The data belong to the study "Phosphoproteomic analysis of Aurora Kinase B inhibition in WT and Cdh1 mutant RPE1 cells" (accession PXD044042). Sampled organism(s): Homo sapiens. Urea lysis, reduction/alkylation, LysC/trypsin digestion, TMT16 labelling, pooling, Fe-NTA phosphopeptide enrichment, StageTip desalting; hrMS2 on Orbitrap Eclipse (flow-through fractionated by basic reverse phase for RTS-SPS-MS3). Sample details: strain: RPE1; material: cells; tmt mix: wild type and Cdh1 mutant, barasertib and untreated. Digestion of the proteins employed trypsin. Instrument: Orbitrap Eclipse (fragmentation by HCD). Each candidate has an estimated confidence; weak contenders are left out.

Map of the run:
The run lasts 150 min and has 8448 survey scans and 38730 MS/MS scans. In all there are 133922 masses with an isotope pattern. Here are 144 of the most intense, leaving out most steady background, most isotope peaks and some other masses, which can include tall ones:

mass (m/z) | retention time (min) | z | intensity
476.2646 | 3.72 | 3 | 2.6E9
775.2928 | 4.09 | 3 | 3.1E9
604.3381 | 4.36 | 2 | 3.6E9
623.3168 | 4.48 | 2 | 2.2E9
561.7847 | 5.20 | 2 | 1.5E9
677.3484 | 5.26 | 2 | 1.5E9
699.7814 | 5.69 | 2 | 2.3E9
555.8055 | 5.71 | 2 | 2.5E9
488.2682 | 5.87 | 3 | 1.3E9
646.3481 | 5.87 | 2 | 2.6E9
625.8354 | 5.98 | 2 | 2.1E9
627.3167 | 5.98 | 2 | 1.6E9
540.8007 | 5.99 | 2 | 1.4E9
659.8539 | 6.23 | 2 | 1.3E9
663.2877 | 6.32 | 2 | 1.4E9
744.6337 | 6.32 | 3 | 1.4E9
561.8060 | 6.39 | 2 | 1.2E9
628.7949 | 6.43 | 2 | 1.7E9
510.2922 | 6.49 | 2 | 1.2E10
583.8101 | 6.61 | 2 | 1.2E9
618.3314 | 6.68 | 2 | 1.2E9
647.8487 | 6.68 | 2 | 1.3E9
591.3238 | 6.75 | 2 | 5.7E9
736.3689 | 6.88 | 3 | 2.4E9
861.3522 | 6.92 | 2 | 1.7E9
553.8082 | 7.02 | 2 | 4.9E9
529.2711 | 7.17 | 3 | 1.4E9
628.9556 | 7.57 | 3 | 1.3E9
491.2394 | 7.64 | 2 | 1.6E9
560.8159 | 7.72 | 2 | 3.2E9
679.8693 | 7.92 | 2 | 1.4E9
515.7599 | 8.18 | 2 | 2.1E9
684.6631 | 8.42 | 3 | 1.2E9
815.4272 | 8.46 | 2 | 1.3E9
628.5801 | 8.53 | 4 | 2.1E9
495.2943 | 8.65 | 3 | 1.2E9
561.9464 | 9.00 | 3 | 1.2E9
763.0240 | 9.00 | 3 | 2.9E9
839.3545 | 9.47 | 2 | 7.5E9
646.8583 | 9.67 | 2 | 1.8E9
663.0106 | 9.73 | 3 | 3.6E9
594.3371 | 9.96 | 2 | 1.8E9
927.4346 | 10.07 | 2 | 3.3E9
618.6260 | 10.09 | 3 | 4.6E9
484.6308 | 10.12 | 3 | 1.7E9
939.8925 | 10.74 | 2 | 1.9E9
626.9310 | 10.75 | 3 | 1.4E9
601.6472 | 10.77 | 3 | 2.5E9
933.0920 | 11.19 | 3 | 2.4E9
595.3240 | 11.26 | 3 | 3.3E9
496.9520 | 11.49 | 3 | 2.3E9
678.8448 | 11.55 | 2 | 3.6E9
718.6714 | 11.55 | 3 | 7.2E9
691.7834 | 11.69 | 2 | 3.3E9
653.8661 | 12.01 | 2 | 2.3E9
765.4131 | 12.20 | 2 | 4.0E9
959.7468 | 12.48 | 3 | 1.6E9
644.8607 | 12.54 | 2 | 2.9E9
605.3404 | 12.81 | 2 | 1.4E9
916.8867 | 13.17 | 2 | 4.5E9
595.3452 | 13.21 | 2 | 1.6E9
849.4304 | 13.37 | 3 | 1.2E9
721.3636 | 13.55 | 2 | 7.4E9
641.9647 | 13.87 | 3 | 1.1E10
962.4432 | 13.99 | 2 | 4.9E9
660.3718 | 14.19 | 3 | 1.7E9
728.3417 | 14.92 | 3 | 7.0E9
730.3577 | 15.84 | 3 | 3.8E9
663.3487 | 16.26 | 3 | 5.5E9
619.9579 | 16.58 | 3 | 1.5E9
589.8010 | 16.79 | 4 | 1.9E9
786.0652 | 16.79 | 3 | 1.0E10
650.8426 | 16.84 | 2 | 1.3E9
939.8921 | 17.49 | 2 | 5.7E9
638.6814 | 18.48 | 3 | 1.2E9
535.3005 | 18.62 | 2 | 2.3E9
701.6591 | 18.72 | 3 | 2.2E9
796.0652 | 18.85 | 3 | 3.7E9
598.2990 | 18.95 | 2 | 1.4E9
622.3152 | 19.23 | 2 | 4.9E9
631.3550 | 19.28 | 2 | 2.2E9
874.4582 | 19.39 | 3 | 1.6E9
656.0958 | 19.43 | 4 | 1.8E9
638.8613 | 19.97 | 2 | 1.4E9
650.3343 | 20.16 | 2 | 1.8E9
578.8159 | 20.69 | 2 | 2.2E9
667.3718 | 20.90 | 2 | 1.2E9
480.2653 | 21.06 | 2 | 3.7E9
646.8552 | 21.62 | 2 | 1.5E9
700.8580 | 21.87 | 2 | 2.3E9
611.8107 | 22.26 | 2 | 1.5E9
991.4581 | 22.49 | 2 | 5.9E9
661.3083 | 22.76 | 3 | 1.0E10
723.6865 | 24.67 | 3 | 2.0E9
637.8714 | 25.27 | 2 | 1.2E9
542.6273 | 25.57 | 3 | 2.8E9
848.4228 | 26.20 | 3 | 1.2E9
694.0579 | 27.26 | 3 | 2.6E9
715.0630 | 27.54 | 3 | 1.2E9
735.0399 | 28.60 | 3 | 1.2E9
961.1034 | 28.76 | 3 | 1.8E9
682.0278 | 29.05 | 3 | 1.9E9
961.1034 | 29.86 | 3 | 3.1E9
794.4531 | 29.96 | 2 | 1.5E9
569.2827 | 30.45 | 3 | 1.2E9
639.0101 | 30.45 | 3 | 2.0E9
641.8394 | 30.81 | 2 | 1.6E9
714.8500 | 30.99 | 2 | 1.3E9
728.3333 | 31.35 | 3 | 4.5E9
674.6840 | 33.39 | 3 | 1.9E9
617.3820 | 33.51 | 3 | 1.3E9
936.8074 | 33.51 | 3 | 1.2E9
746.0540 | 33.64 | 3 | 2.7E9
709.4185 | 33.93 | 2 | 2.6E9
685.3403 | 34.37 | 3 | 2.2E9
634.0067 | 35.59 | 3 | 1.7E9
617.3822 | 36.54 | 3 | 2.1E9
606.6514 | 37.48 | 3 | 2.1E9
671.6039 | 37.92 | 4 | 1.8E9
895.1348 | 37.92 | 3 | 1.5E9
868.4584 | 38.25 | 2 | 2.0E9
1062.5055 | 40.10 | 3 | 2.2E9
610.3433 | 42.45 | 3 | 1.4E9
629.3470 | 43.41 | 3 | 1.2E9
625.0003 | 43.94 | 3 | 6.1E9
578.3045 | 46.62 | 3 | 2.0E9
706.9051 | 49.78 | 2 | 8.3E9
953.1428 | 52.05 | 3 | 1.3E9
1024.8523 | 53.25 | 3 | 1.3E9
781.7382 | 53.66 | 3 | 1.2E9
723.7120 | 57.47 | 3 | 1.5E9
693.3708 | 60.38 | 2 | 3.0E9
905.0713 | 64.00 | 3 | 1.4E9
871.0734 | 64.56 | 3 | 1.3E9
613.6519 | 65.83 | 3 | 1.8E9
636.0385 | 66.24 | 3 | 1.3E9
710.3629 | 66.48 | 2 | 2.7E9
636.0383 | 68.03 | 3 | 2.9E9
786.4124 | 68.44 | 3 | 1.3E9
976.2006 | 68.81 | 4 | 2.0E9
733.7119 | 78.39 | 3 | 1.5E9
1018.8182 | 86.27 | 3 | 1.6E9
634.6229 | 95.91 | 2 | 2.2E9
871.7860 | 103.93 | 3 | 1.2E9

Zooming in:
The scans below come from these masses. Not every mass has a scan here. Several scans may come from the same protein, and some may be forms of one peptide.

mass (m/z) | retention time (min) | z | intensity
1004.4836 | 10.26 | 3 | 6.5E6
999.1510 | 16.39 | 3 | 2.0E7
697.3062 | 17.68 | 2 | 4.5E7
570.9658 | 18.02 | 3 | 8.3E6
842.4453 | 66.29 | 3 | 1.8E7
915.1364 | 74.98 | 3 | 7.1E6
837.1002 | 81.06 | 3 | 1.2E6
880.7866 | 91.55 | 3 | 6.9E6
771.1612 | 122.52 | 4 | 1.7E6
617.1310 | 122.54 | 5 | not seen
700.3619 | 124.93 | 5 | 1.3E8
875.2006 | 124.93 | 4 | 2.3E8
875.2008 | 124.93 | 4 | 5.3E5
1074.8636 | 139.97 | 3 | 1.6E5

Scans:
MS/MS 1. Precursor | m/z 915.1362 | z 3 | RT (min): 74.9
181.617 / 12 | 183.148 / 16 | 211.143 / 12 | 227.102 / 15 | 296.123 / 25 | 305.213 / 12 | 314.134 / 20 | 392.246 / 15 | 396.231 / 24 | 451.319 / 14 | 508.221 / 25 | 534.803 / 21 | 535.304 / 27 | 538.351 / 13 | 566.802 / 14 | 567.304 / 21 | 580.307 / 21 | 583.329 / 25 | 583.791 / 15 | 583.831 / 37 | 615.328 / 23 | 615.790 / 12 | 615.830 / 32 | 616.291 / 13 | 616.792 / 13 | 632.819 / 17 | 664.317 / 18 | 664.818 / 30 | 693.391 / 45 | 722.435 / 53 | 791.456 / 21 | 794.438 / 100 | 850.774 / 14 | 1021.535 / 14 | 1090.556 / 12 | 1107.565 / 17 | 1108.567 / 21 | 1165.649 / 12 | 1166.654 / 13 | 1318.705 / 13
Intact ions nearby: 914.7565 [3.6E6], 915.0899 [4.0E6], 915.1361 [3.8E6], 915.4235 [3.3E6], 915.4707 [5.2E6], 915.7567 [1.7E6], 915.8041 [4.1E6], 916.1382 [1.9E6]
Top candidate: [+304.2071]-SMGLTPESPIVPPPM[+15.9949]S[+79.9663]PSSK[+304.2071] [0.99]
What each peak is: 183.148 int. PI-CO | 211.143 int. PI | 227.102 int. PE | 296.123 int. PES-H2O | 305.213 tag ion | 314.134 int. PES | 392.246 b(1)+ | 396.231 y(5)-H3PO4++ | 451.319 y(1)+ | 538.351 y(2)+ | 566.802 y(8)-H3PO4++ | 580.307 b(3)+ | 583.791 y(8)-CH4SO++ | 615.328 y(9)-H3PO4++ | 615.790 y(8)++ | 615.830 y(9)-H3PO4++ iso1 | 616.291 y(8)++ iso1 | 616.792 y(8)++ iso2 | 664.317 y(9)++ | 693.391 b(4)+ | 722.435 y(4)+ | 791.456 y(5)-H3PO4+ | 794.438 b(5)+ | 1107.565 b(8)+ | 1108.567 b(8)+ iso1

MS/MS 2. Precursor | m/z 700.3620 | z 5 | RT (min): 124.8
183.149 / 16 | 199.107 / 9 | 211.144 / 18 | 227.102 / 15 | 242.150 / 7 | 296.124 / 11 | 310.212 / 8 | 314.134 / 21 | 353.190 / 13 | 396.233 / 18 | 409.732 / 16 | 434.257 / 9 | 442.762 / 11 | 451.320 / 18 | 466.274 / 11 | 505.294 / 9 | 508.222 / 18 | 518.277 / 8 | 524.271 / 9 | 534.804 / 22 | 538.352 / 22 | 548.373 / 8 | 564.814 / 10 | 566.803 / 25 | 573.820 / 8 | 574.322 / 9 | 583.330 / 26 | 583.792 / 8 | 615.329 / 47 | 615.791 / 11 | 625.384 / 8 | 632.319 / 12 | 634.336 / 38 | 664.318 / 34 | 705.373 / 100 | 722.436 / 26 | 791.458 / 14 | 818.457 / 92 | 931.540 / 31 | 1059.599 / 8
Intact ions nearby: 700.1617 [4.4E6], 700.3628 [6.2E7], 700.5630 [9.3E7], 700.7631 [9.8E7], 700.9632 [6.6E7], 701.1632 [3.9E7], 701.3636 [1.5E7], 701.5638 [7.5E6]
Relative to scan 1, this peptide measures about 754.39 Da heavier. Recurring here: that scan's y(1)+, y(2)+, y(4)+, y(8)++ and y(9)++.
Top candidate: [+304.2071]-EAEALLQSMGLTPESPIVPPPM[+15.9949]S[+79.9663]PSSK[+304.2071] [0.99]
What each peak is: 183.149 int. PI-CO | 199.107 int. TP | 211.144 int. PI | 227.102 int. PE | 242.150 int. LQ | 296.124 int. PES-H2O | 310.212 int. PIV | 314.134 int. PES | 396.233 y(5)-H3PO4++ | 434.257 b(1)+ | 451.320 y(1)+ | 505.294 b(2)+ | 518.277 y(7)-H3PO4++ | 524.271 int. PESPI | 538.352 y(2)+ | 566.803 y(8)-H3PO4++ | 583.792 y(8)-CH4SO++ | 615.329 y(9)-H3PO4++ | 615.791 y(8)++ | 625.384 y(3)+ | 632.319 y(9)-CH4SO++ | 634.336 b(3)+ | 664.318 y(9)++ | 705.373 b(4)+ | 722.436 y(4)+ | 791.458 y(5)-H3PO4+ | 818.457 b(5)+ | 931.540 b(6)+ | 1059.599 b(7)+

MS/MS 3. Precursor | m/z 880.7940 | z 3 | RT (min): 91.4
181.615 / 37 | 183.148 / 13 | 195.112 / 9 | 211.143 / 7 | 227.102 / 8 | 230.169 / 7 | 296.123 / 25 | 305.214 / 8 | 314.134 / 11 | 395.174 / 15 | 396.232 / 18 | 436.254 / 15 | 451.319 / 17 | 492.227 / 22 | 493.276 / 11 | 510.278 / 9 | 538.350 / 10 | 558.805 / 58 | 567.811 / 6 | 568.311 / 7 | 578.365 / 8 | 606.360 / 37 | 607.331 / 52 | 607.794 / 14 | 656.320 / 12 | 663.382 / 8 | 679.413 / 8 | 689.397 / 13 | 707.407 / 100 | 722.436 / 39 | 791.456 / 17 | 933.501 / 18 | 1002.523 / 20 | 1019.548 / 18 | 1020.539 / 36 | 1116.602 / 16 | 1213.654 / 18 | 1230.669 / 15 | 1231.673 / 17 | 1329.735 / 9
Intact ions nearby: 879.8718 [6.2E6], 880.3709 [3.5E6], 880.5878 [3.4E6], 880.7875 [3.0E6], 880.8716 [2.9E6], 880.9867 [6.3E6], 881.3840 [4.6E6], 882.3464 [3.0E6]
Relative to scan 1, this peptide measures about 103.03 Da lighter. Recurring here: that scan's y(1)+, y(2)+ and y(4)+.
Top candidate: [+304.2071]-MGLTPESPIVPPPMS[+79.9663]PSSK[+304.2071] [0.99]
What each peak is: 183.148 int. PI-CO | 195.112 int. PP | 211.143 int. PI | 227.102 int. PE | 296.123 int. PES-H2O | 305.214 tag ion | 314.134 int. PES | 396.232 y(5)-H3PO4++ | 436.254 b(1)+ | 451.319 y(1)+ | 493.276 b(2)+ | 510.278 y(7)-H3PO4++ | 538.350 y(2)+ | 558.805 y(8)-H3PO4++ | 578.365 a(3)+ | 606.360 b(3)+ | 607.331 y(9)-H3PO4++ | 607.794 y(8)++ | 656.320 y(9)++ | 679.413 a(4)+ | 689.397 b(4)-H2O+ | 707.407 b(4)+ | 722.436 y(4)+ | 791.456 y(5)-H3PO4+ | 933.501 b(6)+ | 1002.523 b(7)-H2O+ | 1019.548 y(7)-H3PO4+ | 1020.539 b(7)+ | 1116.602 y(8)-H3PO4+ | 1213.654 y(9)-H3PO4+ | 1230.669 b(9)+ | 1231.673 b(9)+ iso1 | 1329.735 b(10)+

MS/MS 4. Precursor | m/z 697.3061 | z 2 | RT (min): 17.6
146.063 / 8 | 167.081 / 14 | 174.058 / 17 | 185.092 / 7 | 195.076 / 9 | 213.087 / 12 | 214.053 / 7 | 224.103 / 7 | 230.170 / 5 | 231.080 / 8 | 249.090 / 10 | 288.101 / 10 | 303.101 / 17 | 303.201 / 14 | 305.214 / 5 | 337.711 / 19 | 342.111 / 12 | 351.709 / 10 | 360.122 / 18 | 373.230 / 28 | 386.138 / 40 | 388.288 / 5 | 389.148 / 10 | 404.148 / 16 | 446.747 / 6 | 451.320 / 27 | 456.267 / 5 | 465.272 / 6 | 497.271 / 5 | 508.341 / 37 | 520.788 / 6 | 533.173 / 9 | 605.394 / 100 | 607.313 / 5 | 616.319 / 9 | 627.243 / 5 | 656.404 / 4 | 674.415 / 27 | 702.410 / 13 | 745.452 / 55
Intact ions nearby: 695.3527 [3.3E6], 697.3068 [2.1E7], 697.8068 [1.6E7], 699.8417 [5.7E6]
Top candidate: [+42.0106]-METM[+15.9949]AS[+79.9663]PGK[+304.2071] [0.99]
What each peak is: 146.063 a(1)+ | 174.058 b(1)+ | 231.080 int. TM[+15.9949]-H2O | 249.090 int. TM[+15.9949] | 303.101 b(2)+ | 305.214 tag ion | 337.711 y(4)-H3PO4++ | 373.230 y(5)-H3PO4++ | 386.138 b(3)-H2O+ | 404.148 b(3)+ | 446.747 y(6)-H3PO4++ | 451.320 y(1)+ | 497.271 y(7)-H3PO4++ | 508.341 y(2)+ | 533.173 b(4)-H2O+ | 605.394 y(3)+ | 674.415 y(4)-H3PO4+ | 745.452 y(5)-H3PO4+

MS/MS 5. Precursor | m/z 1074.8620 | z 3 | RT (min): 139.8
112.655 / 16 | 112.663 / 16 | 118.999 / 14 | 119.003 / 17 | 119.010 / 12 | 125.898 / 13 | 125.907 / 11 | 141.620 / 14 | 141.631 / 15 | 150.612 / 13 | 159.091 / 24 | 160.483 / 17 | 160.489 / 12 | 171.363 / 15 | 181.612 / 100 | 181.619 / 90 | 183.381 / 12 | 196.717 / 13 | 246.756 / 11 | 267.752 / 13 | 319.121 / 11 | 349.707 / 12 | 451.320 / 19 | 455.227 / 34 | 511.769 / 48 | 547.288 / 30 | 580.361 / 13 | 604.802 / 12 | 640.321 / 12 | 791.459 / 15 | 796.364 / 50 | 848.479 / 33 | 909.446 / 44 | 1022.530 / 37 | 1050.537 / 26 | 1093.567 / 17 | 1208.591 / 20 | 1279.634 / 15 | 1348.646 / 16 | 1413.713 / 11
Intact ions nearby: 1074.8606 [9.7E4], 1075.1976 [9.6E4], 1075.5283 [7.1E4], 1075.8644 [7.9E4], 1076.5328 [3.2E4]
Top candidate: [+304.2071]-SSDSDLLADAC[+57.0215]WALSYLSDGPNEK[+304.2071] [0.99]
What each peak is: 159.091 imm W | 451.320 y(1)+ | 580.361 y(2)+ | 791.459 y(4)+ | 796.364 b(5)+ | 848.479 y(5)+ | 909.446 b(6)+ | 1022.530 b(7)+ | 1050.537 y(7)+ | 1093.567 b(8)+ | 1208.591 b(9)+ | 1279.634 b(10)+ | 1413.713 y(10)+

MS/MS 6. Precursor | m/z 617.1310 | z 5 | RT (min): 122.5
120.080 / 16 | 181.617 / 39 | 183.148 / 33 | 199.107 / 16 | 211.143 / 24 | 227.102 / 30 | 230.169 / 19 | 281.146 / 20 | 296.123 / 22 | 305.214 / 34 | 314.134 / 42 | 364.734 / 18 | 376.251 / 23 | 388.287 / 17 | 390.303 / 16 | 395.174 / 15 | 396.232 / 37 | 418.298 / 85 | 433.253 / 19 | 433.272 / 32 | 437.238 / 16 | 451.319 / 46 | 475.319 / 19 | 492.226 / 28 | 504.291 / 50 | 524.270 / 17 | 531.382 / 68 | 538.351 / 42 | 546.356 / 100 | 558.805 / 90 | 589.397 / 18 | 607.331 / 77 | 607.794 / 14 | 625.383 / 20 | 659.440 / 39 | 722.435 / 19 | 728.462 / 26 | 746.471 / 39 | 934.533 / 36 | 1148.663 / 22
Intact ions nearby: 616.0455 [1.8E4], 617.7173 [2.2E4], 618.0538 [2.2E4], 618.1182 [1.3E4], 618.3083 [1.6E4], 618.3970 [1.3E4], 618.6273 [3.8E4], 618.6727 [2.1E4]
Compared with scan 3, this peptide measures about 441.26 Da heavier. Shared peaks include that scan's y(1)+, y(2)+, y(4)+ and y(8)++. Shifted by that mass: scan 3's b(2)+ to 934.533 (b(6)+ here), b(4)+ to 1148.663 (b(8)+ here).
Top candidate: [+304.2071]-LLQSMGLTPESPIVPPPMS[+79.9663]PSSK[+304.2071] [0.99]
What each peak is: 183.148 int. PI-CO | 199.107 int. TP | 211.143 int. PI | 227.102 int. PE | 296.123 int. PES-H2O | 305.214 tag ion | 314.134 int. PES | 390.303 a(1)+ | 396.232 y(5)-H3PO4++ | 418.298 b(1)+ | 451.319 y(1)+ | 524.270 int. PESPI | 531.382 b(2)+ | 538.351 y(2)+ | 558.805 y(8)-H3PO4++ | 607.331 y(9)-H3PO4++ | 607.794 y(8)++ | 625.383 y(3)+ | 659.440 b(3)+ | 722.435 y(4)+ | 728.462 b(4)-H2O+ | 746.471 b(4)+ | 934.533 b(6)+ | 1148.663 b(8)+

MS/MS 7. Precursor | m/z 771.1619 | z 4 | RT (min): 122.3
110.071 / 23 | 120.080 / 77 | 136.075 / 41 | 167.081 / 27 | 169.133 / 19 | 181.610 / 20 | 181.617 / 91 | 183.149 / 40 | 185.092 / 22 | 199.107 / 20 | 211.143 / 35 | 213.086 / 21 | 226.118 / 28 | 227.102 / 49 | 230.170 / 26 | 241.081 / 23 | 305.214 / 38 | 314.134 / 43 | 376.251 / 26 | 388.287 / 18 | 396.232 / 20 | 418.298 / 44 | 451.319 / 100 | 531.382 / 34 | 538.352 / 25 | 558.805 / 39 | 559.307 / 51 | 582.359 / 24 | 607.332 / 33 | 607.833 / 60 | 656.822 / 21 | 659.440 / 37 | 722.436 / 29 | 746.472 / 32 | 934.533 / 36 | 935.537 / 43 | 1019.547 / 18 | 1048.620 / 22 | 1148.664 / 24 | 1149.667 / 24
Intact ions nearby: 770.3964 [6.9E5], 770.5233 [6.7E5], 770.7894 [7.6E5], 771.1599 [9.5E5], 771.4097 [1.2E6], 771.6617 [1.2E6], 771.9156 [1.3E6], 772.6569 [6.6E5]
The same neutral mass as scan 6, at another charge and at about the same time. The peaks in common include that scan's b(2)+, b(3)+, b(4)+, b(6)+, b(8)+, y(1)+, y(2)+ and y(4)+.
Top candidate: [+304.2071]-LLQSMGLTPESPIVPPPMS[+79.9663]PSSK[+304.2071] [0.99]
What each peak is: 305.214 tag ion | 314.134 int. PES | 396.232 y(5)-H3PO4++ | 418.298 b(1)+ | 451.319 y(1)+ | 531.382 b(2)+ | 538.352 y(2)+ | 558.805 y(8)-H3PO4++ | 559.307 y(8)-H3PO4++ iso1 | 607.332 y(9)-H3PO4++ | 659.440 b(3)+ | 722.436 y(4)+ | 746.472 b(4)+ | 934.533 b(6)+ | 1019.547 y(7)-H3PO4+ | 1148.664 b(8)+ | 1149.667 b(8)+ iso1

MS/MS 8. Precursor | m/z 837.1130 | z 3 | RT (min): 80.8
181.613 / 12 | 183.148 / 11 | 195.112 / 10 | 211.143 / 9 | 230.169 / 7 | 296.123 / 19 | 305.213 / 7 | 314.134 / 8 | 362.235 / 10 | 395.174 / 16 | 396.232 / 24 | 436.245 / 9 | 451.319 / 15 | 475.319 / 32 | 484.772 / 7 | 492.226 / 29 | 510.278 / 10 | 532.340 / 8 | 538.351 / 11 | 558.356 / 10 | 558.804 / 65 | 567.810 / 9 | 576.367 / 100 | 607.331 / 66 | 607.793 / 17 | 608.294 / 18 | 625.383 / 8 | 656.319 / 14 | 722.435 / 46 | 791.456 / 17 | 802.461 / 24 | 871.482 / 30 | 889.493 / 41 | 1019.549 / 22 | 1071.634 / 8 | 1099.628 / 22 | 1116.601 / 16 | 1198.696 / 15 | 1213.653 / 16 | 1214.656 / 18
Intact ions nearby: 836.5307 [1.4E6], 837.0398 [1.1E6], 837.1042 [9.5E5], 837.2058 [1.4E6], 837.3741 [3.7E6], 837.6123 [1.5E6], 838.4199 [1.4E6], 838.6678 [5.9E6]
Against scan 3, this peptide measures about 131.04 Da lighter. The peaks in common include scan 3's y(1)+, y(2)+, y(4)+, y(8)++ and y(9)++. Moved by the same mass: scan 3's b(2)+ to 362.235 (b(1)+ here), b(3)+ to 475.319 (b(2)+ here), b(4)+ to 576.367 (b(3)+ here), b(6)+ to 802.461 (b(5)+ here), b(7)+ to 889.493 (b(6)+ here).
Top candidate: [+304.2071]-GLTPESPIVPPPMS[+79.9663]PSSK[+304.2071] [0.99]
What each peak is: 183.148 int. PI-CO | 195.112 int. PP | 211.143 int. PI | 296.123 int. PES-H2O | 305.213 tag ion | 314.134 int. PES | 362.235 b(1)+ | 396.232 y(5)-H3PO4++ | 451.319 y(1)+ | 475.319 b(2)+ | 510.278 y(7)-H3PO4++ | 538.351 y(2)+ | 558.356 b(3)-H2O+ | 558.804 y(8)-H3PO4++ | 576.367 b(3)+ | 607.331 y(9)-H3PO4++ | 607.793 y(8)++ | 608.294 y(8)++ iso1 | 625.383 y(3)+ | 656.319 y(9)++ | 722.435 y(4)+ | 791.456 y(5)-H3PO4+ | 802.461 b(5)+ | 871.482 b(6)-H2O+ | 889.493 b(6)+ | 1019.549 y(7)-H3PO4+ | 1071.634 a(8)+ | 1099.628 b(8)+ | 1116.601 y(8)-H3PO4+ | 1198.696 b(9)+ | 1213.653 y(9)-H3PO4+ | 1214.656 y(9)-H3PO4+ iso1

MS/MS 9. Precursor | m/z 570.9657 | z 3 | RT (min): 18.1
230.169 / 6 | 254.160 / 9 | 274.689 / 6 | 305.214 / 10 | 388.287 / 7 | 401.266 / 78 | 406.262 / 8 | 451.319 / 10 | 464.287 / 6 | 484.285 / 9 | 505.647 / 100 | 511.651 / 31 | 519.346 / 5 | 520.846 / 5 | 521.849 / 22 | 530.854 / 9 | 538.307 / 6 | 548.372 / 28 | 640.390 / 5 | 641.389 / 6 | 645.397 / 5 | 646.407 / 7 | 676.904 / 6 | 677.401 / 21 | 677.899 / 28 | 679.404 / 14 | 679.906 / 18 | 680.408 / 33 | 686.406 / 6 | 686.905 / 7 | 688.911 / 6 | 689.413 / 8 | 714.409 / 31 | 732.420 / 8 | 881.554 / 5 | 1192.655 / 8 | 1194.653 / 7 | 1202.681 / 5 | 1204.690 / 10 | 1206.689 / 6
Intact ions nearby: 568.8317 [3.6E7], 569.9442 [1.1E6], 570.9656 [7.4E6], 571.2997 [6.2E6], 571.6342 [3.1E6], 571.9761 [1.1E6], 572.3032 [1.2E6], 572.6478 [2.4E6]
Top candidate: [+304.2071]-TLS[+79.9663]GS[+79.9663]PRPK[+304.2071] [0.99]
What each peak is: 274.689 y(2)++ | 305.214 tag ion | 401.266 y(4)++ | 406.262 b(1)+ | 451.319 y(1)+ | 464.287 y(6)-H3PO4++ | 519.346 b(2)+ | 538.307 prec-H3PO4+++ | 548.372 y(2)+

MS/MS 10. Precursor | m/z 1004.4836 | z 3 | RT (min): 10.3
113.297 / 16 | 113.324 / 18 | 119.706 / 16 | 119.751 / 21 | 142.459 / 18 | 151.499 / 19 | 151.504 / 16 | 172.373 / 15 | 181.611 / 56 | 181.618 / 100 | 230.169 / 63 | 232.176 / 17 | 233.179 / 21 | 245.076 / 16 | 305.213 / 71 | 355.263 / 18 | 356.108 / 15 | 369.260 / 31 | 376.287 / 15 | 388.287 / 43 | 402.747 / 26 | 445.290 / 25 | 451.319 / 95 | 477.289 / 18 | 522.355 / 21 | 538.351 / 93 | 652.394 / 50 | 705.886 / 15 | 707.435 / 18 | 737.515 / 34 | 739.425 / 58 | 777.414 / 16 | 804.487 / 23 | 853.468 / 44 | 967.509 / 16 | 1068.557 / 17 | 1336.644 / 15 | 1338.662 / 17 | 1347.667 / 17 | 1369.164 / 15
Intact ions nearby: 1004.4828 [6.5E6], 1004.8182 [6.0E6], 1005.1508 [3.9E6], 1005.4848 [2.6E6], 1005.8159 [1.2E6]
Top candidate: [+304.2071]-K[+304.2071]M[+15.9949]S[+79.9663]GGSTMSSGGGNTNNSNSK[+304.2071] [0.50]; or [+304.2071]-K[+304.2071]MS[+79.9663]GGSTM[+15.9949]SSGGGNTNNSNSK[+304.2071] [0.15]; or [+304.2071]-K[+304.2071]M[+15.9949]SGGS[+79.9663]TMSSGGGNTNNSNSK[+304.2071] [0.05]; or [+304.2071]-K[+304.2071]M[+15.9949]SGGSTMS[+79.9663]SGGGNTNNSNSK[+304.2071] [0.05]
Localization is not certain.
What each peak is (first sequence): 305.213 tag ion | 369.260 b(1)++ | 451.319 y(1)+ | 477.289 b(3)-H3PO4++ | 538.351 y(2)+ | 652.394 y(3)+ | 737.515 b(1)+ | 739.425 y(4)+ | 853.468 y(5)+ | 967.509 y(6)+ | 1068.557 y(7)+ | 1336.644 b(7)-NH3+

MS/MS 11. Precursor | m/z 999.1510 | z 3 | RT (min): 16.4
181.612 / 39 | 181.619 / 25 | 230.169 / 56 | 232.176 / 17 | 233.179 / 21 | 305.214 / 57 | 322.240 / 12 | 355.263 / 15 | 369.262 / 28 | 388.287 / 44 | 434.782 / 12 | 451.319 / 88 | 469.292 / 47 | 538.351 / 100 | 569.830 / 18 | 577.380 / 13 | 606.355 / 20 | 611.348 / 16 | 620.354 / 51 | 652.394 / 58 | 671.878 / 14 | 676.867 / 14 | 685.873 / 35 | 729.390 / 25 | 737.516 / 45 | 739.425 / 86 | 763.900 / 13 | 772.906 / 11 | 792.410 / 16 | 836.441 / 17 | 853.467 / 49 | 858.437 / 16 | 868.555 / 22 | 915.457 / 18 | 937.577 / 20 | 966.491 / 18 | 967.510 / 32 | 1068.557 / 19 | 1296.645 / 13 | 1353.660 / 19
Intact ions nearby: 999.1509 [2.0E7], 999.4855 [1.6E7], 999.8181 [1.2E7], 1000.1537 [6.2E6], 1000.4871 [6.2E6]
Top candidate: [+304.2071]-K[+304.2071]MS[+79.9663]GGSTMSSGGGNTNNSNSK[+304.2071] [0.80]; or [+304.2071]-K[+304.2071]MSGGS[+79.9663]TMSSGGGNTNNSNSK[+304.2071] [0.20]
Localization is not certain.
What each peak is (first sequence): 305.214 tag ion | 369.262 b(1)++ | 434.782 b(2)++ | 451.319 y(1)+ | 469.292 b(3)-H3PO4++ | 538.351 y(2)+ | 569.830 b(6)-H3PO4++ | 620.354 b(7)-H3PO4++ | 652.394 y(3)+ | 685.873 b(8)-H3PO4++ | 729.390 b(9)-H3PO4++ | 737.516 b(1)+ | 739.425 y(4)+ | 772.906 b(10)-H3PO4++ | 836.441 y(5)-NH3+ | 853.467 y(5)+ | 858.437 b(13)-H3PO4++ | 868.555 b(2)+ | 915.457 b(14)-H3PO4++ | 937.577 b(3)-H3PO4+ | 966.491 prec-H3PO4+++ | 967.510 y(6)+ | 1068.557 y(7)+ | 1296.645 y(10)+ | 1353.660 y(11)+

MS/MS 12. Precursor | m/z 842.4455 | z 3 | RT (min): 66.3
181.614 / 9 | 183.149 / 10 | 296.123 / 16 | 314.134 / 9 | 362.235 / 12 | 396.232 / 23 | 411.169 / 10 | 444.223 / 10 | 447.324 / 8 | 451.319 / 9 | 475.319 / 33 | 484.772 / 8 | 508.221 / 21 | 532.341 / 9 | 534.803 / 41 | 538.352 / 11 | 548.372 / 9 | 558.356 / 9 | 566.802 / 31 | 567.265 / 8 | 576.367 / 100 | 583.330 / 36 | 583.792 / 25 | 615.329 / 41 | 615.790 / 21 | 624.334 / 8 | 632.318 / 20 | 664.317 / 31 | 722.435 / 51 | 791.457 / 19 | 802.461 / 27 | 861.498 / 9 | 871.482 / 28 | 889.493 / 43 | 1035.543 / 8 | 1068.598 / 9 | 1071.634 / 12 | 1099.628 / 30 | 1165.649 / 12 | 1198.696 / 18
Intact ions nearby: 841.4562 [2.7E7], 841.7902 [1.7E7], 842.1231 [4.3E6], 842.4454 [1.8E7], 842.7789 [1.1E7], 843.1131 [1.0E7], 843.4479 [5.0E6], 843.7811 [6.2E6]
Relative to scan 8, the neutral mass is about 16.00 Da heavier. Shared peaks include that scan's b(3)+, b(5)+, b(6)+, b(8)+, b(9)+, y(1)+, y(2)+ and y(4)+. Shifted by that mass, divided by the ion's charge: scan 8's y(8)++ to 615.790, y(9)++ to 664.317.
Top candidate: [+304.2071]-GLTPESPIVPPPM[+15.9949]S[+79.9663]PSSK[+304.2071] [0.99]
What each peak is: 296.123 int. PES-H2O | 314.134 int. PES | 362.235 b(1)+ | 396.232 y(5)-H3PO4++ | 447.324 a(2)+ | 451.319 y(1)+ | 475.319 b(2)+ | 538.352 y(2)+ | 548.372 a(3)+ | 558.356 b(3)-H2O+ | 566.802 y(8)-H3PO4++ | 567.265 y(7)++ | 576.367 b(3)+ | 583.792 y(8)-CH4SO++ | 615.329 y(9)-H3PO4++ | 615.790 y(8)++ | 632.318 y(9)-CH4SO++ | 664.317 y(9)++ | 722.435 y(4)+ | 791.457 y(5)-H3PO4+ | 802.461 b(5)+ | 861.498 a(6)+ | 871.482 b(6)-H2O+ | 889.493 b(6)+ | 1035.543 y(7)-H3PO4+ | 1071.634 a(8)+ | 1099.628 b(8)+ | 1198.696 b(9)+

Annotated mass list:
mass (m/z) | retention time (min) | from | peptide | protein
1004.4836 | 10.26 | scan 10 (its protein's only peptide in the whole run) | [+304.2071]-K[+304.2071]M[+15.9949]S[+79.9663]GGSTMSSGGGNTNNSNSK[+304.2071] (only a guess) | LDB1, if the peptide is right (rests on one peptide)
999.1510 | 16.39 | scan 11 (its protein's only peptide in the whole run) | [+304.2071]-K[+304.2071]MS[+79.9663]GGSTMSSGGGNTNNSNSK[+304.2071] (site uncertain) | LDB1 (rests on one peptide)
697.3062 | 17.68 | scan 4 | [+42.0106]-METM[+15.9949]AS[+79.9663]PGK[+304.2071] | KPNA6
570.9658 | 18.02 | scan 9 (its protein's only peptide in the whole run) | [+304.2071]-TLS[+79.9663]GS[+79.9663]PRPK[+304.2071] | CABLES1 (rests on one peptide)
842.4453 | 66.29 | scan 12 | [+304.2071]-GLTPESPIVPPPM[+15.9949]S[+79.9663]PSSK[+304.2071] | DYNC1I2
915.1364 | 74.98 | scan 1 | [+304.2071]-SMGLTPESPIVPPPM[+15.9949]S[+79.9663]PSSK[+304.2071] | DYNC1I2
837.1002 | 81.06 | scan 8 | [+304.2071]-GLTPESPIVPPPMS[+79.9663]PSSK[+304.2071] | DYNC1I2
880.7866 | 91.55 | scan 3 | [+304.2071]-MGLTPESPIVPPPMS[+79.9663]PSSK[+304.2071] | DYNC1I2
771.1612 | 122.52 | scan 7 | [+304.2071]-LLQSMGLTPESPIVPPPMS[+79.9663]PSSK[+304.2071] | DYNC1I2
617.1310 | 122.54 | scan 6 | [+304.2071]-LLQSMGLTPESPIVPPPMS[+79.9663]PSSK[+304.2071] | DYNC1I2
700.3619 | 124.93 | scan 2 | [+304.2071]-EAEALLQSMGLTPESPIVPPPM[+15.9949]S[+79.9663]PSSK[+304.2071] | DYNC1I2
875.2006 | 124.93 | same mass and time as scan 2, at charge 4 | [+304.2071]-EAEALLQSMGLTPESPIVPPPM[+15.9949]S[+79.9663]PSSK[+304.2071] | DYNC1I2
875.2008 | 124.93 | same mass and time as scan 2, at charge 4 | [+304.2071]-EAEALLQSMGLTPESPIVPPPM[+15.9949]S[+79.9663]PSSK[+304.2071] | DYNC1I2
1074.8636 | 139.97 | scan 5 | [+304.2071]-SSDSDLLADAC[+57.0215]WALSYLSDGPNEK[+304.2071] | KPNA6

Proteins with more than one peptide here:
- Scans 1, 2, 3, 6, 7, 8 and 12: 5 peptides of Isoform 2B of Cytoplasmic dynein 1 intermediate chain 2 (DYNC1I2, Q13409-2). These scans cover residues 59-85 of its 632 residues.
- Scans 4 and 5: 2 peptides of Importin subunit alpha-7 (KPNA6, O60684). These scans cover residues 1-9 and 263-286 of its 536 residues.